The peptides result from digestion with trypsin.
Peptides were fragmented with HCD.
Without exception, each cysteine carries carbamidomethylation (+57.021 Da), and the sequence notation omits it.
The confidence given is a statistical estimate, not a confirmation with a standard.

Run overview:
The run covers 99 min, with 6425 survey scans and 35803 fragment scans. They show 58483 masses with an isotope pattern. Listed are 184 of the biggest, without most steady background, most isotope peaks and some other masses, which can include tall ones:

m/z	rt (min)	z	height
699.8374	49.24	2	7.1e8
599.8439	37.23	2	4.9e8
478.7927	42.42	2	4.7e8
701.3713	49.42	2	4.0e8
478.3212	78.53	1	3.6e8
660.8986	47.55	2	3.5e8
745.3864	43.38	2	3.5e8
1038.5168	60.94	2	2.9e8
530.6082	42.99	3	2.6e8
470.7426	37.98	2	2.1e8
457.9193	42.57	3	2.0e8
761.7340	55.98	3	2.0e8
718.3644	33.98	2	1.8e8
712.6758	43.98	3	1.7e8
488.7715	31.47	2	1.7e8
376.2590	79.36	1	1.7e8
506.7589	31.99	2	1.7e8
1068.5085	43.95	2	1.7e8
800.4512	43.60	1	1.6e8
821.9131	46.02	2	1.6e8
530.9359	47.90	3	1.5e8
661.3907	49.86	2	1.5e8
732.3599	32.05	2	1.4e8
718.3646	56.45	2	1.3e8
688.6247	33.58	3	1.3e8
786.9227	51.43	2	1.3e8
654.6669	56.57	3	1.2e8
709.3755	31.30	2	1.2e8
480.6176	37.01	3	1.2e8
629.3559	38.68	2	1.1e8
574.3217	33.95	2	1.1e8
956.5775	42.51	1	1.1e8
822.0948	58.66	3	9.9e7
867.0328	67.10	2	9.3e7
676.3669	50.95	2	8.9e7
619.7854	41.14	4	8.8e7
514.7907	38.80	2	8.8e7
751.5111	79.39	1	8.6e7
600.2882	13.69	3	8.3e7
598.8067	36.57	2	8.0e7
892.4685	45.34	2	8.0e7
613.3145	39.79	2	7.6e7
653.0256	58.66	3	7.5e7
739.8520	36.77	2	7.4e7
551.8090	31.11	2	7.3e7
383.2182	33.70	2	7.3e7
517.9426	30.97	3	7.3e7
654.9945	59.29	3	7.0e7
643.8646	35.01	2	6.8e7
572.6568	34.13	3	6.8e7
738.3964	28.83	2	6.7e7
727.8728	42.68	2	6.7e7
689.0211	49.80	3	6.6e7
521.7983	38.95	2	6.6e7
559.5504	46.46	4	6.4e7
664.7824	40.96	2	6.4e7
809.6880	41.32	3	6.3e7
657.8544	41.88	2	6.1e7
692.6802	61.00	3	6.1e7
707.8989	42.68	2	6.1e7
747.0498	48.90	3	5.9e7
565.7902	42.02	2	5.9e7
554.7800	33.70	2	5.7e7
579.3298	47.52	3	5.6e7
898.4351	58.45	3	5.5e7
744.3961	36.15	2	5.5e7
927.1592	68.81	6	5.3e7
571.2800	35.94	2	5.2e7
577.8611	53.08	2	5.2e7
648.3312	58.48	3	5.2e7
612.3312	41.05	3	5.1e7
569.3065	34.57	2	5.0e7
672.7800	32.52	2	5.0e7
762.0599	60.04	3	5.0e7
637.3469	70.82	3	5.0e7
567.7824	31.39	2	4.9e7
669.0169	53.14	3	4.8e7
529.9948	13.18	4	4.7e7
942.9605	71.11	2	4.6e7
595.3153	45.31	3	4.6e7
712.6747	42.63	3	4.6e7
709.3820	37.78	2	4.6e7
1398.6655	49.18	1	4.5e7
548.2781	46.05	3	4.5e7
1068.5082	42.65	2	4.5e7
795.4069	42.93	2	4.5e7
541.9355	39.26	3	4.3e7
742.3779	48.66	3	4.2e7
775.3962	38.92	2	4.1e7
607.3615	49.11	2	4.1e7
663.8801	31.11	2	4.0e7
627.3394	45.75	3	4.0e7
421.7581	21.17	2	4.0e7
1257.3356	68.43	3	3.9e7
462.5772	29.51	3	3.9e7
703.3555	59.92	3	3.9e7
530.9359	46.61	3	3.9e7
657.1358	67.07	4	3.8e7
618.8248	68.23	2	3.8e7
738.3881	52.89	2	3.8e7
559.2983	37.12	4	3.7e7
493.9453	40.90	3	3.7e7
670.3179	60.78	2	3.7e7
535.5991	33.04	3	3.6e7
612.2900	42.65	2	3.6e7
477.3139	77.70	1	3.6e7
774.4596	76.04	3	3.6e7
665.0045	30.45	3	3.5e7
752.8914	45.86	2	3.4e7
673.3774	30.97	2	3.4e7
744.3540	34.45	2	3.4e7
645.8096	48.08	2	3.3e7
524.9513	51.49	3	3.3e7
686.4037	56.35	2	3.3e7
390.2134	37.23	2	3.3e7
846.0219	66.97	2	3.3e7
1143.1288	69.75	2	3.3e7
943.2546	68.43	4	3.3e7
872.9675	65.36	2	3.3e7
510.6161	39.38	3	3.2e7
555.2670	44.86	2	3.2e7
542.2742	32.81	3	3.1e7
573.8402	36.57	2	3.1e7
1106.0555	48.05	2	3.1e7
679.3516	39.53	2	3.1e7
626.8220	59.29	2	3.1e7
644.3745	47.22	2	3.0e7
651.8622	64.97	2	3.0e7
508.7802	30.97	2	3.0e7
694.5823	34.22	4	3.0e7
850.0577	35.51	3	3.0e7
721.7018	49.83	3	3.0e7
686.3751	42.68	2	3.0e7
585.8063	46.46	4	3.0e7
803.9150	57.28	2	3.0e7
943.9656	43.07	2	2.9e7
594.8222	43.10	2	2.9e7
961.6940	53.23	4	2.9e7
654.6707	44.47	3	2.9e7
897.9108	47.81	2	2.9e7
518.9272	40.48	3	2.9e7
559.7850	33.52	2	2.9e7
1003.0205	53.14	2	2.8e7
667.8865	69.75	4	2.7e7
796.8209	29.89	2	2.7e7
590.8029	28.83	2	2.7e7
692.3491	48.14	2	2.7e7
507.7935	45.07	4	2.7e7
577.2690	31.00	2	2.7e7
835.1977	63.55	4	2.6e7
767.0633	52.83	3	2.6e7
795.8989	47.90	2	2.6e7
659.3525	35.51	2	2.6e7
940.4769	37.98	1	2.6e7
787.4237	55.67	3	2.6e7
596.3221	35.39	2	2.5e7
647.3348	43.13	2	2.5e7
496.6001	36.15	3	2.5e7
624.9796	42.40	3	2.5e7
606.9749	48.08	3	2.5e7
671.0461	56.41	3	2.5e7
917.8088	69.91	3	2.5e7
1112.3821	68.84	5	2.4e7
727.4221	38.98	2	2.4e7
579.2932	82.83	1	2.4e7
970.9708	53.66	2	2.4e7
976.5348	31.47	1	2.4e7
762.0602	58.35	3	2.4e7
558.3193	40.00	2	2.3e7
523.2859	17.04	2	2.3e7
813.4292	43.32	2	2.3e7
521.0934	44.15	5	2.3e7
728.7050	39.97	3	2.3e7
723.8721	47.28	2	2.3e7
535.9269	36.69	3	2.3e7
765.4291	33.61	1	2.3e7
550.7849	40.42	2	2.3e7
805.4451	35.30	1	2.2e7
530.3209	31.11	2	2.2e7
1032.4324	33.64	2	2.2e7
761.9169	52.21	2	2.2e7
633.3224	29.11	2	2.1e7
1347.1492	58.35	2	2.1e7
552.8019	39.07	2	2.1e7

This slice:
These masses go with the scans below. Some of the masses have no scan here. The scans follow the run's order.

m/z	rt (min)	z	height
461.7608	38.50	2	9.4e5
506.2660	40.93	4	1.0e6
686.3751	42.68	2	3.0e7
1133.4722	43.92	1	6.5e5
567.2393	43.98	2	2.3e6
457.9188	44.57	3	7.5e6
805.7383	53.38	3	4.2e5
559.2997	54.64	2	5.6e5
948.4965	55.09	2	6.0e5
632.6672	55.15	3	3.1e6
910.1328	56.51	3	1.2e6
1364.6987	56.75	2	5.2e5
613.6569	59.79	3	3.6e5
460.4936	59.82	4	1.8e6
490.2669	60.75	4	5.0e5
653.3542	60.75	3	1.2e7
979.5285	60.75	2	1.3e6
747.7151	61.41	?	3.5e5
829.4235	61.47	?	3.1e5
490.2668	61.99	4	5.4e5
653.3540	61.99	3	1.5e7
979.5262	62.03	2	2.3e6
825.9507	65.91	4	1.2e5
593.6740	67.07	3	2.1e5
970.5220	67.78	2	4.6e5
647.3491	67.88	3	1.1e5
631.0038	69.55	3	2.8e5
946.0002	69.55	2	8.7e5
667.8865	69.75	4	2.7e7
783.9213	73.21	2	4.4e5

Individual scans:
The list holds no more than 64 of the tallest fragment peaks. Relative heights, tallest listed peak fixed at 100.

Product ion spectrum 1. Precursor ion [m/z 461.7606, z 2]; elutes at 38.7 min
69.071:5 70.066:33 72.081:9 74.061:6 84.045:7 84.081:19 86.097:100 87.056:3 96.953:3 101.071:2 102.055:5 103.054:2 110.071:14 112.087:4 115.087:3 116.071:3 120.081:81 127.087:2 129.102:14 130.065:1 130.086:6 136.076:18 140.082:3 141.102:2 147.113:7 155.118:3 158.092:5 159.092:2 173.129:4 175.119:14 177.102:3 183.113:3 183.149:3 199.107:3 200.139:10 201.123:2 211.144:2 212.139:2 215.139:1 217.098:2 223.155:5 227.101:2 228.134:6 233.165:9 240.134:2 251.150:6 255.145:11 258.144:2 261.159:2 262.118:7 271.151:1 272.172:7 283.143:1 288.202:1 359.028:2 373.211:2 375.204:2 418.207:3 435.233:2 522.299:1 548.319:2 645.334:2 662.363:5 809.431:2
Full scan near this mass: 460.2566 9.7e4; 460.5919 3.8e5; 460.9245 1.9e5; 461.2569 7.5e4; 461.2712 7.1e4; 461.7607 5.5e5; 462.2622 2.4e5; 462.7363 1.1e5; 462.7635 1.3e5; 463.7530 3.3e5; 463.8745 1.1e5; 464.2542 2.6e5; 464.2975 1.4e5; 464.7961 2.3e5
Labelled peaks:
175.119 → y1 +R
272.172 → y2 +P
435.233 → y3 +Y
548.319 → y4 +I
662.363 → y5 +N
809.431 → y6 +F
261.159 → b2 +IF
375.204 → b3 +N
158.092 → y1-NH3
255.145 → y2-NH3
418.207 → y3-NH3
645.334 → y5-NH3
233.165 → a2
200.139 → internal NI-CO
228.134 → internal NI
262.118 → internal FN
70.066 → imm(P)
86.097 → imm(L/I)
87.056 → imm(N)
112.087 → imm(R-NH3)
120.081 → imm(F)
136.076 → imm(Y)
Potential peptides:
1. IFNIYPR (99%)

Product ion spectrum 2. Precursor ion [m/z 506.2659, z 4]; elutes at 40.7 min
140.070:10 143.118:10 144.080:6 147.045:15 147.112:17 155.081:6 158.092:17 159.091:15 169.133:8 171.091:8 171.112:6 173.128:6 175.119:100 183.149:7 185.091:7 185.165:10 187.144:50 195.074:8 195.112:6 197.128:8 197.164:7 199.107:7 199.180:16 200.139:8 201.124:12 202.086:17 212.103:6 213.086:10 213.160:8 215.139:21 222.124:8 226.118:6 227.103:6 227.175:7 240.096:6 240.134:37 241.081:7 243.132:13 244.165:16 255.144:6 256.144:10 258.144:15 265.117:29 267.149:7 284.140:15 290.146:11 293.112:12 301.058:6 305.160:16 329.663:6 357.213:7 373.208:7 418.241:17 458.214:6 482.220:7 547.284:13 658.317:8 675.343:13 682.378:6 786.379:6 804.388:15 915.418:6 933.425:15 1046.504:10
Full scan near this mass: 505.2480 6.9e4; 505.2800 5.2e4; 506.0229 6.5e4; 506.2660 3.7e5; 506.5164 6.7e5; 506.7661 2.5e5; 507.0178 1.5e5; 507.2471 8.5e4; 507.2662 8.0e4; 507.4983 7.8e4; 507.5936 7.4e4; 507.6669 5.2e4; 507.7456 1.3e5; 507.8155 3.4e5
Labelled peaks:
175.119 → y1 +R
290.146 → y2 +D
418.241 → y3 +K
547.284 → y4 +E
675.343 → y5 +Q
804.388 → y6 +E
933.425 → y7 +E
1046.504 → y8 +L
293.112 → b2 +YE
158.092 → y1-NH3
658.317 → y5-NH3
329.663 → y5-NH3(2+)
786.379 → y6-H2O
915.418 → y7-H2O
458.214 → y7-H2O(2+)
265.117 → a2
357.213 → internal EKV
Potential peptides:
1. YETIEKVLLEEQEKDR (99%)

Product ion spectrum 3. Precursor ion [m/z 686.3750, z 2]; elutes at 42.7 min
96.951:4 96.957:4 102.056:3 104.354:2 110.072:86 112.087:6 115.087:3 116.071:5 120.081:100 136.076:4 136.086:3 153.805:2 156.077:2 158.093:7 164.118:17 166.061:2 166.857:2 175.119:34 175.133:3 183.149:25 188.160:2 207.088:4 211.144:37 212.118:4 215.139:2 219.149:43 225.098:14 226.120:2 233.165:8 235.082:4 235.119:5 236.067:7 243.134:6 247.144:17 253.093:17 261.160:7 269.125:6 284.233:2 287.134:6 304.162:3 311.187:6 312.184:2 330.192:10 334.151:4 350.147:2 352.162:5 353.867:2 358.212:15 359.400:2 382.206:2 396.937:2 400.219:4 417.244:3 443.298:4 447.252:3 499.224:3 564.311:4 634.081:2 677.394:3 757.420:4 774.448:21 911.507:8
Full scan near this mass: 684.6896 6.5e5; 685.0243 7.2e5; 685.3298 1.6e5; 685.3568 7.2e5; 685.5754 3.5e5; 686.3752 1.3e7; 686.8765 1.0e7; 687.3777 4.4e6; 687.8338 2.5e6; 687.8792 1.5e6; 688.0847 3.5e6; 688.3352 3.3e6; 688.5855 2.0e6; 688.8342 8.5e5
Labelled peaks:
175.119 → y1 +R
304.162 → y2 +E
417.244 → y3 +L
564.311 → y4 +F
677.394 → y5 +L
774.448 → y6 +P
911.507 → y7 +H
247.144 → b2 +VF
158.093 → y1-NH3
287.134 → y2-NH3
400.219 → y3-NH3
330.192 → y5-H2O(2+)
757.420 → y6-NH3
447.252 → y7-H2O(2+)
219.149 → a2
183.149 → internal PL-CO
211.144 → internal PL
215.139 → internal LE-CO
225.098 → internal DH-CO
233.165 → internal LF-CO
235.119 → internal HP
243.134 → internal LE
253.093 → internal DH
261.160 → internal LF
350.147 → internal DHP
352.162 → internal VDH
358.212 → internal PLF
102.056 → imm(E)
110.072 → imm(H)
112.087 → imm(R-NH3)
120.081 → imm(F)
Potential peptides:
1. VFVDHPLFLER (99%)

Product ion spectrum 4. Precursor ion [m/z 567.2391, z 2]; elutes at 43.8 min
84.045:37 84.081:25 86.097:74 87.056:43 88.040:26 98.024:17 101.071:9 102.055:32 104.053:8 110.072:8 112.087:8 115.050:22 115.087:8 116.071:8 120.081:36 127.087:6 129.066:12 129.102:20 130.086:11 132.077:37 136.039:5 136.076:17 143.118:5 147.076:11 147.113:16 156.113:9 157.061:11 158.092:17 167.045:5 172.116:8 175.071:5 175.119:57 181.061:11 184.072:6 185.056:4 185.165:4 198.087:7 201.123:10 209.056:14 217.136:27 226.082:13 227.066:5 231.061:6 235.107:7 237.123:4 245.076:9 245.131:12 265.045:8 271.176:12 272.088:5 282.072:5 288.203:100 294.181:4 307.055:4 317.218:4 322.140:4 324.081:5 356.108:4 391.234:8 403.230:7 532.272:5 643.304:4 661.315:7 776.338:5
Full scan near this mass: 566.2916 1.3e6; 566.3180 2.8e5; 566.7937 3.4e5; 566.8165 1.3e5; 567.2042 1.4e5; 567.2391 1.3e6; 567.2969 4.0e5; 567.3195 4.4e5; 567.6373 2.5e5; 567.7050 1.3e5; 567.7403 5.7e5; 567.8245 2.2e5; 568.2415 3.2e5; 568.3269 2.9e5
Labelled peaks:
175.119 → y1 +R
288.203 → y2 +L
403.230 → y3 +D
532.272 → y4 +E
661.315 → y5 +E
776.338 → y6 +D
158.092 → y1-NH3
271.176 → y2-NH3
643.304 → y5-H2O
226.082 → b2-NH3
87.056 → a1
84.045 → imm(E-H2O)
86.097 → imm(L/I)
88.040 → imm(D)
101.071 → imm(Q)
102.055 → imm(E)
112.087 → imm(R-NH3)
Potential peptides:
1. NQDDEEDLR (99%)

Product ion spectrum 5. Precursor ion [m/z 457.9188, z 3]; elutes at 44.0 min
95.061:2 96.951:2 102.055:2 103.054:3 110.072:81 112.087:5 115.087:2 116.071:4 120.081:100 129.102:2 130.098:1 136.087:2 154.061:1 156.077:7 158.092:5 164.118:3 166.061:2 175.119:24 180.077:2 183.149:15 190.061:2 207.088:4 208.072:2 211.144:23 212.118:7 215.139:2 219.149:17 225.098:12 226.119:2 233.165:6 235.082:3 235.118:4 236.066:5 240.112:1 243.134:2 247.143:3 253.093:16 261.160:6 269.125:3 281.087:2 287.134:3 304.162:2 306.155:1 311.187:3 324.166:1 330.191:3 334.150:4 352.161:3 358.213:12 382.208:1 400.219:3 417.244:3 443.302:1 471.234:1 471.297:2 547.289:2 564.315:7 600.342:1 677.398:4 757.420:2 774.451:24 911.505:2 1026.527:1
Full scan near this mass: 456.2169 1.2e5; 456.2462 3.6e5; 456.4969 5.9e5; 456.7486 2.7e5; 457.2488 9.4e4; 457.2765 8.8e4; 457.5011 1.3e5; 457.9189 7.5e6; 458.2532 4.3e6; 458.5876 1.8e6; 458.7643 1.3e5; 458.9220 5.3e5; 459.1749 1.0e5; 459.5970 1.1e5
Same neutral mass as scan 3, at another charge. Shared peaks include that scan's b2, y1, y2, y3, y4, y5, y6 and y7.
Labelled peaks:
175.119 → y1 +R
304.162 → y2 +E
417.244 → y3 +L
564.315 → y4 +F
677.398 → y5 +L
774.451 → y6 +P
911.505 → y7 +H
1026.527 → y8 +D
247.143 → b2 +VF
158.092 → y1-NH3
287.134 → y2-NH3
400.219 → y3-NH3
547.289 → y4-NH3
757.420 → y6-NH3
219.149 → a2
183.149 → internal PL-CO
211.144 → internal PL
215.139 → internal LE-CO
225.098 → internal DH-CO
233.165 → internal LF-CO
235.118 → internal HP
243.134 → internal LE
253.093 → internal DH
261.160 → internal LF
352.161 → internal VDH
358.213 → internal PLF
471.297 → internal PLFL
600.342 → internal PLFLE
102.055 → imm(E)
110.072 → imm(H)
112.087 → imm(R-NH3)
120.081 → imm(F)
Potential peptides:
1. VFVDHPLFLER (99%)

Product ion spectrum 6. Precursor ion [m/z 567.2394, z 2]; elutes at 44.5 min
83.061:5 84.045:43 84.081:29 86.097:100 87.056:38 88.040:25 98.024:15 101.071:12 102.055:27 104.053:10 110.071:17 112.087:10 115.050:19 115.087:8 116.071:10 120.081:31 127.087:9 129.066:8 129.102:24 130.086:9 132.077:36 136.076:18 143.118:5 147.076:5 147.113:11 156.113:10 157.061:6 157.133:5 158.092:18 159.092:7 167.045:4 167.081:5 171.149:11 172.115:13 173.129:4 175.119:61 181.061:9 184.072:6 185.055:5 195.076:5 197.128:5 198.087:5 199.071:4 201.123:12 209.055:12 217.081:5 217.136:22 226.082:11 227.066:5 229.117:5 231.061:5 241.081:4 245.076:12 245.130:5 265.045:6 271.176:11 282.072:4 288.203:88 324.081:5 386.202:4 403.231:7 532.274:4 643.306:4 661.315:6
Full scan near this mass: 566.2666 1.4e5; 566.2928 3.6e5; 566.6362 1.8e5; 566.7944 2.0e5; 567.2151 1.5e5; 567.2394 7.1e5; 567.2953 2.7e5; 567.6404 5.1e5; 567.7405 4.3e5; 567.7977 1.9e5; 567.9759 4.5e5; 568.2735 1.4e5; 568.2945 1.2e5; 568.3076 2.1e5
Same precursor as scan 4. Recurring here: that scan's y1, y2, y3, y4 and y5.
Labelled peaks:
175.119 → y1 +R
288.203 → y2 +L
403.231 → y3 +D
532.274 → y4 +E
661.315 → y5 +E
158.092 → y1-NH3
271.176 → y2-NH3
386.202 → y3-NH3
643.306 → y5-H2O
226.082 → b2-NH3
87.056 → a1
84.045 → imm(E-H2O)
86.097 → imm(L/I)
88.040 → imm(D)
101.071 → imm(Q)
102.055 → imm(E)
112.087 → imm(R-NH3)
Potential peptides:
1. NQDDEEDLR (99%)

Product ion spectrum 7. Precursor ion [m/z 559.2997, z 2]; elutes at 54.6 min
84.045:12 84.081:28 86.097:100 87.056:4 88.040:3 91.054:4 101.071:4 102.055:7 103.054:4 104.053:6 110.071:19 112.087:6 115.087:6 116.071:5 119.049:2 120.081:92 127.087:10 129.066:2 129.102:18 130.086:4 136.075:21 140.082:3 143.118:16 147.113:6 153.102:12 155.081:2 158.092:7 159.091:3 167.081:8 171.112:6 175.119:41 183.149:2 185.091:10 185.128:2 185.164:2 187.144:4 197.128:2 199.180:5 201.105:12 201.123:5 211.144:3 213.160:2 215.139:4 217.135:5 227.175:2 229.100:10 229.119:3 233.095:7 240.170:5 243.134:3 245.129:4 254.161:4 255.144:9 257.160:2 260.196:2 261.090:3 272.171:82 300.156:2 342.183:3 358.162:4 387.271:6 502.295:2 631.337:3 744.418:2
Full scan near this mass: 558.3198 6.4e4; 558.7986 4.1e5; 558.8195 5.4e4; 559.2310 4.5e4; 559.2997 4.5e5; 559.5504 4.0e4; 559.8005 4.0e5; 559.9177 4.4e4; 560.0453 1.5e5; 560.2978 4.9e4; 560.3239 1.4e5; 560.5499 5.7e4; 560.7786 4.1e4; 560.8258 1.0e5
Labelled peaks:
175.119 → y1 +R
387.271 → y3 +LV
502.295 → y4 +D
631.337 → y5 +E
744.418 → y6 +I
261.090 → b2 +EM
158.092 → y1-NH3
257.160 → y2-NH3
102.055 → a1
233.095 → a2
358.162 → internal IED
84.045 → imm(E-H2O)
86.097 → imm(L/I)
88.040 → imm(D)
104.053 → imm(M)
112.087 → imm(R-NH3)
Potential peptides:
1. EMLIEDLVR (99%)

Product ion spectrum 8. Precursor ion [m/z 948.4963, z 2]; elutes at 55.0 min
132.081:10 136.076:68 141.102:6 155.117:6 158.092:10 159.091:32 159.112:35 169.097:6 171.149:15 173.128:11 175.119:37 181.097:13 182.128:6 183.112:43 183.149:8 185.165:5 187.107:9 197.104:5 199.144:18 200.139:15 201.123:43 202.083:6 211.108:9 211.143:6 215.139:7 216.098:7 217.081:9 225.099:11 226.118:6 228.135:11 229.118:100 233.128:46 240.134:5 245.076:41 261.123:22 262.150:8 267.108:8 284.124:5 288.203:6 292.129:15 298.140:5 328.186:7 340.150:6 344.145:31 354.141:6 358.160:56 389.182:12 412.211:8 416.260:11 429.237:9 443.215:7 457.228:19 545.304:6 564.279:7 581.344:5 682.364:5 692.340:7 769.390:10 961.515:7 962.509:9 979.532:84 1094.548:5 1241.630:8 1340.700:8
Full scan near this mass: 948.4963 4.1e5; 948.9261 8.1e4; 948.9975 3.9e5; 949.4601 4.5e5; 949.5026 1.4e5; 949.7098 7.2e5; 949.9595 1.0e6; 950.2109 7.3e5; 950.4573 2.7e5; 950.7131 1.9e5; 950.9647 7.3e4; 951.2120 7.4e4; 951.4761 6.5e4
Labelled peaks:
175.119 → y1 +R
288.203 → y2 +L
416.260 → y3 +Q
545.304 → y4 +E
682.364 → y5 +H
769.390 → y6 +S
979.532 → y8 +PL
1094.548 → y9 +D
1241.630 → y10 +F
1340.700 → y11 +V
229.118 → b2 +LD
358.160 → b3 +E
457.228 → b4 +V
158.092 → y1-NH3
961.515 → y8-H2O
962.509 → y8-NH3
211.108 → b2-H2O
340.150 → b3-H2O
201.123 → a2
429.237 → a4
171.149 → internal VV-CO
183.149 → internal PL-CO
197.104 → internal SH-CO
199.144 → internal VV
211.143 → internal PL
217.081 → internal DE-CO
225.099 → internal SH
245.076 → internal DE
267.108 → internal HE
328.186 → internal EVV
344.145 → internal DEV
354.141 → internal SHE
443.215 → internal DEVV
564.279 → internal PLSHE
692.340 → internal PLSHEQ
Potential peptides:
1. LDEVVVFDPLSHEQLR (99%)

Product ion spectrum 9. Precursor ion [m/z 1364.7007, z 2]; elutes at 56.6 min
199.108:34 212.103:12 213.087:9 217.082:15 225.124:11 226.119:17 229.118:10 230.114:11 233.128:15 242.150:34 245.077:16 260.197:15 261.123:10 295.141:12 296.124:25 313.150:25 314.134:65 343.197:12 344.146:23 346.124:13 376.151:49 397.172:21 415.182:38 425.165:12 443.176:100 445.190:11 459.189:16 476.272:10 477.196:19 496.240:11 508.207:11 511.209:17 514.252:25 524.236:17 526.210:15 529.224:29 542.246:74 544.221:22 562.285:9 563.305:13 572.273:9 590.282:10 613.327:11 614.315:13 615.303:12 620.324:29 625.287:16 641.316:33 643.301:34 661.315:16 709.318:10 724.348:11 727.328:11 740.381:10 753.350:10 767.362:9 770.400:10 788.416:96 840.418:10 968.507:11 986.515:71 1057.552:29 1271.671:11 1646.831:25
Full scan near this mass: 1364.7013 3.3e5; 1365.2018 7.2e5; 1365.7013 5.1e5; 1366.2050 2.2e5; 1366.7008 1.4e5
Labelled peaks:
260.197 → y2 +IK
476.272 → y4 +SE
563.305 → y5 +S
620.324 → y6 +G
788.416 → y8 +PA
986.515 → y10 +PT
1057.552 → y11 +A
1646.831 → y16
242.150 → b2 +IQ
343.197 → b3 +T
770.400 → y8-H2O
968.507 → y10-H2O
225.124 → b2-NH3
767.362 → b7-H2O
226.119 → internal PAG
296.124 → internal PTD-H2O
313.150 → internal PAGS
314.134 → internal PTD
344.146 → internal DEV
346.124 → internal TDE
376.151 → internal PYD
415.182 → internal TPTD
443.176 → internal PTDE
445.190 → internal TDEV
477.196 → internal PYDT
529.224 → internal PAGSSE
542.246 → internal PTDEV
590.282 → internal PYDTL
641.316 → internal PTDEVV
661.315 → internal PYDTLA
Potential peptides:
1. IQTPTDEVVVPYDTLAPTPAGSSEIK (90%)

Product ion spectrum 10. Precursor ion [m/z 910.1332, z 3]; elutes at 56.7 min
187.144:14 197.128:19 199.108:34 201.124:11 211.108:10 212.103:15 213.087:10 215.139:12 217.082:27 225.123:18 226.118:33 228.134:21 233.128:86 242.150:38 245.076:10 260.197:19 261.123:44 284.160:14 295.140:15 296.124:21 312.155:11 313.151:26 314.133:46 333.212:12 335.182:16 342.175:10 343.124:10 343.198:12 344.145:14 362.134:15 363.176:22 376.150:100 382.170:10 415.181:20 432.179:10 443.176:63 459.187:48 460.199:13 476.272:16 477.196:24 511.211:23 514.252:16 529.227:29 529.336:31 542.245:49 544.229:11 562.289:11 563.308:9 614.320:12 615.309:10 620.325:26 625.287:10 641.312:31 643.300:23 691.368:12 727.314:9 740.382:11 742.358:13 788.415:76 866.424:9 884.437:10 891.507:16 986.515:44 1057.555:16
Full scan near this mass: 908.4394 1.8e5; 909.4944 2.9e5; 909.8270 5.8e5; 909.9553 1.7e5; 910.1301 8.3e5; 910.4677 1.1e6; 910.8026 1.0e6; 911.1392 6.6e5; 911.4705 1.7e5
The same neutral mass as scan 9, at another charge and at about the same time. Shared peaks include that scan's b3, y2, y4, y5, y6, y8, y10 and y11.
Labelled peaks:
260.197 → y2 +IK
476.272 → y4 +SE
563.308 → y5 +S
620.325 → y6 +G
691.368 → y7 +A
788.415 → y8 +P
986.515 → y10 +PT
1057.555 → y11 +A
242.150 → b2 +IQ
343.198 → b3 +T
884.437 → b8
225.123 → b2-NH3
866.424 → b8-H2O
226.118 → internal PAG
296.124 → internal PTD-H2O
313.151 → internal PAGS
314.133 → internal PTD
344.145 → internal DEV
376.150 → internal PYD
415.181 → internal TPTD
443.176 → internal PTDE
477.196 → internal PYDT
529.227 → internal PAGSSE
542.245 → internal PTDEV
641.312 → internal PTDEVV
Potential peptides:
1. IQTPTDEVVVPYDTLAPTPAGSSEIK (90%)

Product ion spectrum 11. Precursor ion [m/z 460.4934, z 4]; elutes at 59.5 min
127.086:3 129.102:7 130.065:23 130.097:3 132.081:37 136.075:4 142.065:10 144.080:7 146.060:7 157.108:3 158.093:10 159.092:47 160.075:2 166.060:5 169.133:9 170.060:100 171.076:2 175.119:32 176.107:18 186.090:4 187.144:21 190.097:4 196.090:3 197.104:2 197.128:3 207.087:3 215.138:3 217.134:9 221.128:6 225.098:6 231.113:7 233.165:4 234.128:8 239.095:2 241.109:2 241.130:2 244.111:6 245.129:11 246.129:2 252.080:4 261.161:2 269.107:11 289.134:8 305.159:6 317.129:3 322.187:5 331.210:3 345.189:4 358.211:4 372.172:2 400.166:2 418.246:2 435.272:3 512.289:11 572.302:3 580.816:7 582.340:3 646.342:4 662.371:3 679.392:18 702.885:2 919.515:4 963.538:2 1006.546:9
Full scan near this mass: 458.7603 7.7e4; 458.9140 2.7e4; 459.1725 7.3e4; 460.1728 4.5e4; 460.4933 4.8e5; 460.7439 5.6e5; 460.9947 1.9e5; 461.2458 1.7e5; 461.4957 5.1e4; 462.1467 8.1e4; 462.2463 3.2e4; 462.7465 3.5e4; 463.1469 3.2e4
Labelled peaks:
175.119 → y1 +R
322.187 → y2 +F
435.272 → y3 +I
582.340 → y4 +F
679.392 → y5 +P
418.246 → y6(2+) +R
512.289 → y8(2+) +ST
580.816 → y9(2+) +H
646.342 → y10(2+) +M
702.885 → y11(2+) +L
157.108 → y1-H2O
158.093 → y1-NH3
305.159 → y2-NH3
662.371 → y5-NH3
919.515 → y7-NH3
1006.546 → y8-NH3
572.302 → y9-NH3(2+)
345.189 → internal STR
358.211 → internal PFI
159.092 → imm(W)
Potential peptides:
1. WFTLMHSTRPFIFR (99%)

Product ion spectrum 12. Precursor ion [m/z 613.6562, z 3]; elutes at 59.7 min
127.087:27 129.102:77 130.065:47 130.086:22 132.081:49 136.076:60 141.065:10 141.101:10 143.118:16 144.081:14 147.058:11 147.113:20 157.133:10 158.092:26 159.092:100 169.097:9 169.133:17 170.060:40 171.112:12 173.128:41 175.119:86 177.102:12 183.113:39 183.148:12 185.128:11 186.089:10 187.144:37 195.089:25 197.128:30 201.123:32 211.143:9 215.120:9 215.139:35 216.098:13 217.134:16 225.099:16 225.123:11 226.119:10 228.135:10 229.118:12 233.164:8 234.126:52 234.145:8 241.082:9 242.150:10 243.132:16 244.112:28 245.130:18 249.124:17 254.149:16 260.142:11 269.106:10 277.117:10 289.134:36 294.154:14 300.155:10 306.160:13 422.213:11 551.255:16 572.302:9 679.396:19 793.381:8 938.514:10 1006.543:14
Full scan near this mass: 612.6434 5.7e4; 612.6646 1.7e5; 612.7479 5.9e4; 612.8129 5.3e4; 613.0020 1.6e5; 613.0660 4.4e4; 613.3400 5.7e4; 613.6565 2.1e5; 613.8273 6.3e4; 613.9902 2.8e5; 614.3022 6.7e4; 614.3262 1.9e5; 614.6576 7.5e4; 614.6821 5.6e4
Labelled peaks:
175.119 → y1 +R
679.396 → y5
158.092 → y1-NH3
1006.543 → y8-NH3
572.302 → y9-NH3(2+)
306.160 → a2
159.092 → imm(W)
Potential peptides:
1. WFTLMHSTRPFIFR (60%)
2. another sequence or form (40%)

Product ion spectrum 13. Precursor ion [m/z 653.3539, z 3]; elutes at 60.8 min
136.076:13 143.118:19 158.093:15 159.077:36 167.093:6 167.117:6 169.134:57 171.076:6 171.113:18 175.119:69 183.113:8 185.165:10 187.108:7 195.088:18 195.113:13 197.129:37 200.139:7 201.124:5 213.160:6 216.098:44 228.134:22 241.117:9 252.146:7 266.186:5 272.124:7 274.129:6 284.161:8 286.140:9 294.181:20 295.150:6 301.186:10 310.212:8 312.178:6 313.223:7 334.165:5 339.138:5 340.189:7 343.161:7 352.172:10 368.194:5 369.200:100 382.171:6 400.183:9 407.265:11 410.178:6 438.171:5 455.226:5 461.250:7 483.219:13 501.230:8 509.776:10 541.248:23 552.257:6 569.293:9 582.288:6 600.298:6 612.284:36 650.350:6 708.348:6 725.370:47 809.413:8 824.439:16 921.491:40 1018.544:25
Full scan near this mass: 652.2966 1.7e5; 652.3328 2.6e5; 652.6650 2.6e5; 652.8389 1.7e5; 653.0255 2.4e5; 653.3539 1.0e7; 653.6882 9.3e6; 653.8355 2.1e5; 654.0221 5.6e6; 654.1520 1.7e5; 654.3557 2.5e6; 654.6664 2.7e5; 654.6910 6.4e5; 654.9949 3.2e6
Labelled peaks:
175.119 → y1 +R
312.178 → y2 +H
369.200 → y3 +G
541.248 → y5 +GN(deam)
612.284 → y6 +A
725.370 → y7 +L
824.439 → y8 +V
921.491 → y9 +P
461.250 → y9(2+)
1018.544 → y10 +P
509.776 → y10(2+)
159.077 → b2 +TG
216.098 → b3 +G
501.230 → b6 +LGD
600.298 → b7 +V
158.093 → y1-NH3
295.150 → y2-NH3
352.172 → y3-NH3
708.348 → y7-NH3
368.194 → b5-H2O
483.219 → b6-H2O
582.288 → b7-H2O
809.413 → b10-H2O
143.118 → internal GL-CO
167.093 → internal GH-CO
167.117 → internal PP-CO
169.134 → internal PV-CO
171.113 → internal GL
185.165 → internal VL-CO
195.088 → internal GH
195.113 → internal PP
197.129 → internal PV
213.160 → internal VL
228.134 → internal GGL
272.124 → internal GDV
286.140 → internal LGD
294.181 → internal PPV
310.212 → internal PVL
343.161 → internal GLGD
407.265 → internal LPPV
Potential peptides:
1. TGGLGDVLGGLPPVLAGN(deam)GHR (98%)

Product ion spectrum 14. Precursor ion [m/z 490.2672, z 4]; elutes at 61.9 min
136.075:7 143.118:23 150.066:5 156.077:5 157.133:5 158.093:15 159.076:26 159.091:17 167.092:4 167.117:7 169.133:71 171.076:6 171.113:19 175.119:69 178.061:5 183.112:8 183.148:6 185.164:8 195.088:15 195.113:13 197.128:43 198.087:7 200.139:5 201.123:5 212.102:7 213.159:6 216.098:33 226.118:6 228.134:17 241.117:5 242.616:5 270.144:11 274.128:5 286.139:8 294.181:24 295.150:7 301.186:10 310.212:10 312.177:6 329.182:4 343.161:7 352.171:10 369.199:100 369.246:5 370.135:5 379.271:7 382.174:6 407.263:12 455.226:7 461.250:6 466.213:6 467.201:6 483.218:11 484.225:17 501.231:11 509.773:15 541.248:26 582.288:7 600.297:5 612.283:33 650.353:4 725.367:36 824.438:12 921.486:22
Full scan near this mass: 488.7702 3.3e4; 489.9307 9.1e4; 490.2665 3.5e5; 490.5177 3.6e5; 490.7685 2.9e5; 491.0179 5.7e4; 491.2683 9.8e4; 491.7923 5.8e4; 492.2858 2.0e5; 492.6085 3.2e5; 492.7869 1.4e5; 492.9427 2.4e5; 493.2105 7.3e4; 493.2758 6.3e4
The same neutral mass as scan 13, at another charge. Shared peaks include that scan's y3, y5, y6, y7, y8, y9, y9(2+) and y10(2+).
Labelled peaks:
175.119 → y1 +R
312.177 → y2 +H
369.199 → y3 +G
484.225 → y4 +N(deam)
242.616 → y4(2+)
541.248 → y5 +G
612.283 → y6 +A
725.367 → y7 +L
824.438 → y8 +V
921.486 → y9 +P
461.250 → y9(2+)
509.773 → y10(2+) +P
159.076 → b2 +TG
216.098 → b3 +G
329.182 → b4 +L
501.231 → b6 +GD
600.297 → b7 +V
158.093 → y1-NH3
295.150 → y2-NH3
352.171 → y3-NH3
466.213 → y4-H2O
467.201 → y4-NH3
198.087 → b3-H2O
483.218 → b6-H2O
582.288 → b7-H2O
301.186 → a4
143.118 → internal GL-CO
167.092 → internal GH-CO
167.117 → internal PP-CO
169.133 → internal PV-CO
171.113 → internal GL
185.164 → internal VL-CO
195.088 → internal GH
195.113 → internal PP
197.128 → internal PV
213.159 → internal VL
228.134 → internal GGL
286.139 → internal LGD
294.181 → internal PPV
310.212 → internal PVL
343.161 → internal GLGD
407.263 → internal LPPV
Potential peptides:
1. TGGLGDVLGGLPPVLAGN(deam)GHR (99%)

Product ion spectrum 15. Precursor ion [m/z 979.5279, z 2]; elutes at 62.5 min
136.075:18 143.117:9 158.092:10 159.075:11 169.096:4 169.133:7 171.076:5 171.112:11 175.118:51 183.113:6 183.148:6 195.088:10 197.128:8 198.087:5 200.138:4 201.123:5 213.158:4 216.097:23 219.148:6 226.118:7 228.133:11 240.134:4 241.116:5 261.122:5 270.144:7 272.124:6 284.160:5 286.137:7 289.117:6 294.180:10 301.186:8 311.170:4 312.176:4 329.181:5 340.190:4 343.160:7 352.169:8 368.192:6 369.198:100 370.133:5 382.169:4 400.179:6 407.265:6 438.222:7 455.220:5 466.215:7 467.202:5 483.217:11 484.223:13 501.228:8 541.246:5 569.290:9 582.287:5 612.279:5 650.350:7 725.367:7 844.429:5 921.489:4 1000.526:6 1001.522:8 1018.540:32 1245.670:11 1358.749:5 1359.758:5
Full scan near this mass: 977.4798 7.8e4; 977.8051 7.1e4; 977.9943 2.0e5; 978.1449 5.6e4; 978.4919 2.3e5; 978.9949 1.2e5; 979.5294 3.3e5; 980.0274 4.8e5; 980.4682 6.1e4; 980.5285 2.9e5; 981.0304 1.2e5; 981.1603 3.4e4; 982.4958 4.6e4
The same neutral mass as scan 13, in a different charge state, but 2 min later. Shared peaks include scan 13's y1, y2, y3, y5, y6, y7, y9 and y10.
Labelled peaks:
175.118 → y1 +R
312.176 → y2 +H
369.198 → y3 +G
484.223 → y4 +N(deam)
541.246 → y5 +G
612.279 → y6 +A
725.367 → y7 +L
921.489 → y9 +PV
1018.540 → y10 +P
1245.670 → y13 +GGL
1358.749 → y14 +L
159.075 → b2 +TG
216.097 → b3 +G
329.181 → b4 +L
501.228 → b6 +GD
158.092 → y1-NH3
352.169 → y3-NH3
466.215 → y4-H2O
467.202 → y4-NH3
1001.522 → y10-NH3
198.087 → b3-H2O
311.170 → b4-H2O
368.192 → b5-H2O
483.217 → b6-H2O
582.287 → b7-H2O
301.186 → a4
143.117 → internal GL-CO
169.133 → internal PV-CO
171.112 → internal GL
195.088 → internal GH
197.128 → internal PV
213.158 → internal VL
228.133 → internal GGL
272.124 → internal GDV
286.137 → internal LGD
294.180 → internal PPV
343.160 → internal GLGD
407.265 → internal LPPV
1359.758 → y14 isotope
Potential peptides:
1. TGGLGDVLGGLPPVLAGN(deam)GHR (99%)

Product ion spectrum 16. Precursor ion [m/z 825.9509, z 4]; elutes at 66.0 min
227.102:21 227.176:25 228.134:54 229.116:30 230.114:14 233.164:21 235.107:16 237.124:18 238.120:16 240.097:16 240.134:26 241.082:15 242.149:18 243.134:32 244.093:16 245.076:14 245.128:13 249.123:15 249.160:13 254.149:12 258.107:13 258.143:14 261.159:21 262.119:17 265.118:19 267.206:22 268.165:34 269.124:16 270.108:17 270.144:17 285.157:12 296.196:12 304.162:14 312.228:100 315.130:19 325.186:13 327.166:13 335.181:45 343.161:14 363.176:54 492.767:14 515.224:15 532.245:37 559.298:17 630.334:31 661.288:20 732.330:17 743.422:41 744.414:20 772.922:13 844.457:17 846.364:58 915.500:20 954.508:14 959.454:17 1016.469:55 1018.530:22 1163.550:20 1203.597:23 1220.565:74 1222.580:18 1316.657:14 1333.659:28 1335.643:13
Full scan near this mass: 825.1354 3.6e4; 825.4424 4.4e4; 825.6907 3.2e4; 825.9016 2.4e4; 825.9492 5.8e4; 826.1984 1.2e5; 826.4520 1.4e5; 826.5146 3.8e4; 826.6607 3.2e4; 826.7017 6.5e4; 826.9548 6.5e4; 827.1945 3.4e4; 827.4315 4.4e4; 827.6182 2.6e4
Labelled peaks:
304.162 → y2 +ER
532.245 → y4 +NN
661.288 → y5 +E
732.330 → y6 +A
846.364 → y7 +N
959.454 → y8 +I
1016.469 → y9 +G
1163.550 → y10 +F
1220.565 → y11 +G
1333.659 → y12 +L
312.228 → b3 +VVI
515.224 → y4-NH3
262.119 → internal GFG
268.165 → internal PVA
285.157 → internal GIN
315.130 → internal NAE
363.176 → internal PAGH
559.298 → internal PAGHPV
Potential peptides:
1. VVIIPAGHPVAITASSNLNLLGFGINAENNER (90%)

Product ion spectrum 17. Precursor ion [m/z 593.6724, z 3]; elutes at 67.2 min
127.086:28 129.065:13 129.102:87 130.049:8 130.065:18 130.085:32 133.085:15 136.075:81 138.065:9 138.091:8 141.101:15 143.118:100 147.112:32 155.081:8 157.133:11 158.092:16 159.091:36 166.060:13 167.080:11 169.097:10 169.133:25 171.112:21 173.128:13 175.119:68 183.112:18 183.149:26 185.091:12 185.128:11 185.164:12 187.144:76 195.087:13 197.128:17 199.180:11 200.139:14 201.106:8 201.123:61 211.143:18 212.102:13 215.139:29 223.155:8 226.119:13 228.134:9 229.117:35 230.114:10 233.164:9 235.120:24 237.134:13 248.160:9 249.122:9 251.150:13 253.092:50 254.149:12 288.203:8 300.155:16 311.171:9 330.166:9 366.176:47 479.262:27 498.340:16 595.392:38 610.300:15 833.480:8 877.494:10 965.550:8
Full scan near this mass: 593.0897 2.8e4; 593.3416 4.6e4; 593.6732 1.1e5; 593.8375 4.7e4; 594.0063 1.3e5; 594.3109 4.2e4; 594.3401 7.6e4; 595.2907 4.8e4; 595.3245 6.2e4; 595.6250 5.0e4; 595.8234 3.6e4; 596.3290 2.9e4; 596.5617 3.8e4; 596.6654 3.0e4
Labelled peaks:
175.119 → y1 +R
288.203 → y2 +L
498.340 → y4 +PL
595.392 → y5 +P
253.092 → b2 +DH
366.176 → b3 +I
479.262 → b4 +L
610.300 → b5 +M
158.092 → y1-NH3
Potential peptides:
1. DHILMFVTQVPPLLR (99%)

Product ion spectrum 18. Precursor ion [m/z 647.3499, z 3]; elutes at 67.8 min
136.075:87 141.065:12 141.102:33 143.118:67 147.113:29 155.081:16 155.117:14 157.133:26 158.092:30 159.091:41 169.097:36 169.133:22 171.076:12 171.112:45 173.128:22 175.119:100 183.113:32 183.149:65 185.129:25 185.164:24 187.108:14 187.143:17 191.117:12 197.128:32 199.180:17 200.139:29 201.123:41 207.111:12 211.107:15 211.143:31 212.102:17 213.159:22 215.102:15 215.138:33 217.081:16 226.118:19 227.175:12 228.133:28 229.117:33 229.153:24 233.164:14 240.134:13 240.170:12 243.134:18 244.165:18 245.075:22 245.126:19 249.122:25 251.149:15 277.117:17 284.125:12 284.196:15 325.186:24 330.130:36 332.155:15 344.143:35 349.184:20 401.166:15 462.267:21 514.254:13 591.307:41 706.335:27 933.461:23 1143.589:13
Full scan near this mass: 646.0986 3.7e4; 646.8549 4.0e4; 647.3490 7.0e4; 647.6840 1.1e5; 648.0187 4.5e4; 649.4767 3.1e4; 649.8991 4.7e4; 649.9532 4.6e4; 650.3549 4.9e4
Labelled peaks:
175.119 → y1 +R
349.184 → y3 +SS
462.267 → y4 +I
591.307 → y5 +E
706.335 → y6 +D
933.461 → y8 +NL
1143.589 → y10 +PL
171.112 → b2 +AV
284.196 → b3 +I
514.254 → b5 +DD
158.092 → y1-NH3
245.126 → y2-NH3
332.155 → y3-NH3
143.118 → a2
325.186 → internal PLN
330.130 → internal DDV
344.143 → internal IDD
Potential peptides:
1. AVIDDVLAPLNLDEISSR (99%)

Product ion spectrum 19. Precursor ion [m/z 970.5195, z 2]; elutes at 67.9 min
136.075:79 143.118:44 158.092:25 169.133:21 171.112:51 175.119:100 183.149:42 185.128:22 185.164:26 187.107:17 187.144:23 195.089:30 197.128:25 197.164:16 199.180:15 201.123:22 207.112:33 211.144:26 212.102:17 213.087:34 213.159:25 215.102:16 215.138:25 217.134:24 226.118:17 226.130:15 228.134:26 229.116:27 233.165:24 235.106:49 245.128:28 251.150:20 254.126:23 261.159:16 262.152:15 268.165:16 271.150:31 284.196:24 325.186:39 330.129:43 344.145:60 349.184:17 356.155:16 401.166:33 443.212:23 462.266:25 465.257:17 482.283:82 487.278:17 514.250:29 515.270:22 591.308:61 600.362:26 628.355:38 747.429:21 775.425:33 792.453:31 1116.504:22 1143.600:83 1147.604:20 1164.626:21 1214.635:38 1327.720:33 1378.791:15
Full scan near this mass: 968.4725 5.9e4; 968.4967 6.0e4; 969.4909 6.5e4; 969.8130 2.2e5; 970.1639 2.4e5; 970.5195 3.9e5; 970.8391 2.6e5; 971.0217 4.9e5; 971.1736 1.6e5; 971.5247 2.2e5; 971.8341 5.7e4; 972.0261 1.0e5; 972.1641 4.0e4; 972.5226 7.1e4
Same neutral mass as scan 18, at another charge and at about the same time. Shared peaks include scan 18's b2, b3, b5, y1, y3, y4, y5 and y10.
Labelled peaks:
175.119 → y1 +R
262.152 → y2 +S
349.184 → y3 +S
462.266 → y4 +I
591.308 → y5 +E
1143.600 → y10
1214.635 → y11 +A
1327.720 → y12 +L
171.112 → b2 +AV
284.196 → b3 +I
514.250 → b5 +DD
158.092 → y1-NH3
143.118 → a2
325.186 → internal PLN
330.129 → internal DDV
344.145 → internal IDD
443.212 → internal VIDD
Potential peptides:
1. AVIDDVLAPLNLDEISSR (99%)

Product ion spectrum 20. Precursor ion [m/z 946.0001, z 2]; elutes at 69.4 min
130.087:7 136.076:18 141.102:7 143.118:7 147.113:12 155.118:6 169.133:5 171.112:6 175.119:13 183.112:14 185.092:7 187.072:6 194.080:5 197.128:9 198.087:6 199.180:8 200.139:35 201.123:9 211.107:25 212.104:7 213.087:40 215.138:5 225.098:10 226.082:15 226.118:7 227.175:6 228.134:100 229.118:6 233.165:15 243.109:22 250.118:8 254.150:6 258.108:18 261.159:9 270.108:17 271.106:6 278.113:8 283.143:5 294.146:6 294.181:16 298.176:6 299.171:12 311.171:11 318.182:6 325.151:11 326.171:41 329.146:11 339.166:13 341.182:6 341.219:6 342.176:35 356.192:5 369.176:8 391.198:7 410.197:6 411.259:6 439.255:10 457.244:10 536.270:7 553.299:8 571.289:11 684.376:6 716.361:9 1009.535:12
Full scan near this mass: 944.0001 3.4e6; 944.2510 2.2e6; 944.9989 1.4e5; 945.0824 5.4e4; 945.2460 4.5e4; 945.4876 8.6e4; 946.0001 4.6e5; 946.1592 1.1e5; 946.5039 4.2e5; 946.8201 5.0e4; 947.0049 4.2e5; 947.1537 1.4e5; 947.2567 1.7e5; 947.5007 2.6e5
Labelled peaks:
147.113 → y1 +K
294.181 → y2 +F
457.244 → y3 +Y
571.289 → y4 +N
684.376 → y5 +L
1009.535 → y8 +PDL
228.134 → b2 +VQ
342.176 → b3 +N
130.087 → y1-NH3
211.107 → b2-NH3
325.151 → b3-NH3
200.139 → a2
258.108 → internal AAD
299.171 → internal NIA
326.171 → internal PDL
329.146 → internal AADA
341.219 → internal LLN
356.192 → internal QNI
391.198 → internal LNY
439.255 → internal PDLL
553.299 → internal PDLLN
716.361 → internal PDLLNY
136.076 → imm(Y)
Potential peptides:
1. VQNIAADAVPDLLNYFK (99%)

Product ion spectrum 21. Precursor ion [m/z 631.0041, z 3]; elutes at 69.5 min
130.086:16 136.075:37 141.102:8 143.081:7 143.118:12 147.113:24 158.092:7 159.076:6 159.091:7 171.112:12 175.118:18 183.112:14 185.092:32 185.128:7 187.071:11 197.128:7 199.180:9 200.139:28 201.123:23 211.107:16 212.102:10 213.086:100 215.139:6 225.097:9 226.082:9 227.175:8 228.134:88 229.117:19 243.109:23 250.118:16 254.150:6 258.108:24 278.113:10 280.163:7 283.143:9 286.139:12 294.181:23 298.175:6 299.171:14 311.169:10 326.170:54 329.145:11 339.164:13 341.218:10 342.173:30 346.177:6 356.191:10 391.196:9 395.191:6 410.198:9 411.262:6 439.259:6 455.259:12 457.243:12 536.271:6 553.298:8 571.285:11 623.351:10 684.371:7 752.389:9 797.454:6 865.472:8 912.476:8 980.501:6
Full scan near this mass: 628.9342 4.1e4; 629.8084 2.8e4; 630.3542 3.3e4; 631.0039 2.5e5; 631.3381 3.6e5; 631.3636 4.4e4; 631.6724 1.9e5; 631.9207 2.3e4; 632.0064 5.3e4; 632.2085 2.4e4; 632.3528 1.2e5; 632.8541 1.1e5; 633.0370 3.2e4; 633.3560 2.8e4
Same neutral mass as scan 20, at another charge and at about the same time. Recurring here: scan 20's b2, b3, y1, y2, y3, y4 and y5.
Labelled peaks:
147.113 → y1 +K
294.181 → y2 +F
457.243 → y3 +Y
571.285 → y4 +N
684.371 → y5 +L
797.454 → y6 +L
912.476 → y7 +D
228.134 → b2 +VQ
342.173 → b3 +N
455.259 → b4 +I
130.086 → y1-NH3
211.107 → b2-NH3
200.139 → a2
258.108 → internal AAD
286.139 → internal DAV
299.171 → internal NIA
326.170 → internal PDL
329.145 → internal AADA
341.218 → internal LLN
356.191 → internal QNI
391.196 → internal LNY
553.298 → internal PDLLN
136.075 → imm(Y)
Potential peptides:
1. VQNIAADAVPDLLNYFK (99%)

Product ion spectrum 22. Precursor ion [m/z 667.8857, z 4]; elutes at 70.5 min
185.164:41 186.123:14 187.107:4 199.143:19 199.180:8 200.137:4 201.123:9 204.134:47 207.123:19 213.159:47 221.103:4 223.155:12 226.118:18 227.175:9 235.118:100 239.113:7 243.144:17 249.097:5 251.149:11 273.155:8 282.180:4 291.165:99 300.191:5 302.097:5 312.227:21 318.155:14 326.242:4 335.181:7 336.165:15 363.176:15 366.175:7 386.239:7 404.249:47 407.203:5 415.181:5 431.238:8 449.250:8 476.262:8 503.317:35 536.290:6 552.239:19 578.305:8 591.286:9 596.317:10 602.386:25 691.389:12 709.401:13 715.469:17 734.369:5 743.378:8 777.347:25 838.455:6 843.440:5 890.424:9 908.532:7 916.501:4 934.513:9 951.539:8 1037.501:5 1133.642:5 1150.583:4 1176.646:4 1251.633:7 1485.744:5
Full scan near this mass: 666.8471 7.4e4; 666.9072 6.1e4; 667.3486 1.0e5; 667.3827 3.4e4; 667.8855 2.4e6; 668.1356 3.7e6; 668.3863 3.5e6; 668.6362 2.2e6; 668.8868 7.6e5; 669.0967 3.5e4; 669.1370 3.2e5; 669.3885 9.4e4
Labelled peaks: -
Potential peptides: no peptide assigned

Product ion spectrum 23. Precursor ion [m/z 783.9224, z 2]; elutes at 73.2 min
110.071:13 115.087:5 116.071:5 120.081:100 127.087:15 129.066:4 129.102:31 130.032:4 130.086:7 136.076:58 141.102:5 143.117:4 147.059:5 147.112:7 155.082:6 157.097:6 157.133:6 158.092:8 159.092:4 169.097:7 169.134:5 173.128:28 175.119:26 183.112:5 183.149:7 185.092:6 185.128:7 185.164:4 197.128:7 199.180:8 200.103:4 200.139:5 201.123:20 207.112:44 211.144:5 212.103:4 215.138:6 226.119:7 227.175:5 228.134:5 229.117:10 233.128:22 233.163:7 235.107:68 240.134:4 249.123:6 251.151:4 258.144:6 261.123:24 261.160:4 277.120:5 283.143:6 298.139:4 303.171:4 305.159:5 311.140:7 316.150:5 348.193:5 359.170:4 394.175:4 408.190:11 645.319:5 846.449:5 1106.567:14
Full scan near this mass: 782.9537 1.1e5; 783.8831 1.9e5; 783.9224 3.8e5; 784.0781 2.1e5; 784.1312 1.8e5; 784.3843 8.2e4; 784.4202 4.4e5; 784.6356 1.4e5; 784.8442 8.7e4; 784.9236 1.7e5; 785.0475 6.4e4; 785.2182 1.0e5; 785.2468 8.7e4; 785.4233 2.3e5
Labelled peaks:
175.119 → y1 +R
846.449 → y6
1106.567 → y8 +PY
235.107 → b2 +YA
348.193 → b3 +L
158.092 → y1-NH3
305.159 → y2-NH3
207.112 → a2
157.133 → internal AL-CO
183.149 → internal LP-CO
185.128 → internal AL
197.128 → internal TL-H2O
199.180 → internal LL-CO
211.144 → internal LP
215.138 → internal TL
227.175 → internal LL
233.128 → internal PY-CO
233.163 → internal LF-CO
261.123 → internal PY
261.160 → internal LF
283.143 → internal YF-CO
311.140 → internal YF
408.190 → internal PYF
120.081 → imm(F)
136.076 → imm(Y)
Potential peptides:
1. YALLPYFYTLFR (90%)

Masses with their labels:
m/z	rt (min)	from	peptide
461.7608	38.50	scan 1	IFNIYPR
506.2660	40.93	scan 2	YETIEKVLLEEQEKDR
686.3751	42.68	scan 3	VFVDHPLFLER
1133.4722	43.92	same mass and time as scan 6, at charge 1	NQDDEEDLR
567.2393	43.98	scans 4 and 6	NQDDEEDLR
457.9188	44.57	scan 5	VFVDHPLFLER
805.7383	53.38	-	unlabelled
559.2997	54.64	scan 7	EMLIEDLVR
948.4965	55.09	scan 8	LDEVVVFDPLSHEQLR
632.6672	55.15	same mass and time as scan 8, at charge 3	LDEVVVFDPLSHEQLR
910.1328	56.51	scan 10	IQTPTDEVVVPYDTLAPTPAGSSEIK
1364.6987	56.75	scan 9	IQTPTDEVVVPYDTLAPTPAGSSEIK
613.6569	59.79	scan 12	WFTLMHSTRPFIFR (uncertain)
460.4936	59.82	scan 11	WFTLMHSTRPFIFR
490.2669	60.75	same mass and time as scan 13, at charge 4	TGGLGDVLGGLPPVLAGN(deam)GHR
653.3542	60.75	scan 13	TGGLGDVLGGLPPVLAGN(deam)GHR
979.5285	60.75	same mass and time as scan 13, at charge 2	TGGLGDVLGGLPPVLAGN(deam)GHR
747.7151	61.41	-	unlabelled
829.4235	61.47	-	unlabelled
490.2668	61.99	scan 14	TGGLGDVLGGLPPVLAGN(deam)GHR
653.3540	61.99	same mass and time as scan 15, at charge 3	TGGLGDVLGGLPPVLAGN(deam)GHR
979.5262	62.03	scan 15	TGGLGDVLGGLPPVLAGN(deam)GHR
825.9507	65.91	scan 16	VVIIPAGHPVAITASSNLNLLGFGINAENNER
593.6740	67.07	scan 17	DHILMFVTQVPPLLR
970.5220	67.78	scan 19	AVIDDVLAPLNLDEISSR
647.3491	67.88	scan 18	AVIDDVLAPLNLDEISSR
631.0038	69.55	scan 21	VQNIAADAVPDLLNYFK
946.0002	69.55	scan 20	VQNIAADAVPDLLNYFK
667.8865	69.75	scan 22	unlabelled
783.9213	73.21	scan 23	YALLPYFYTLFR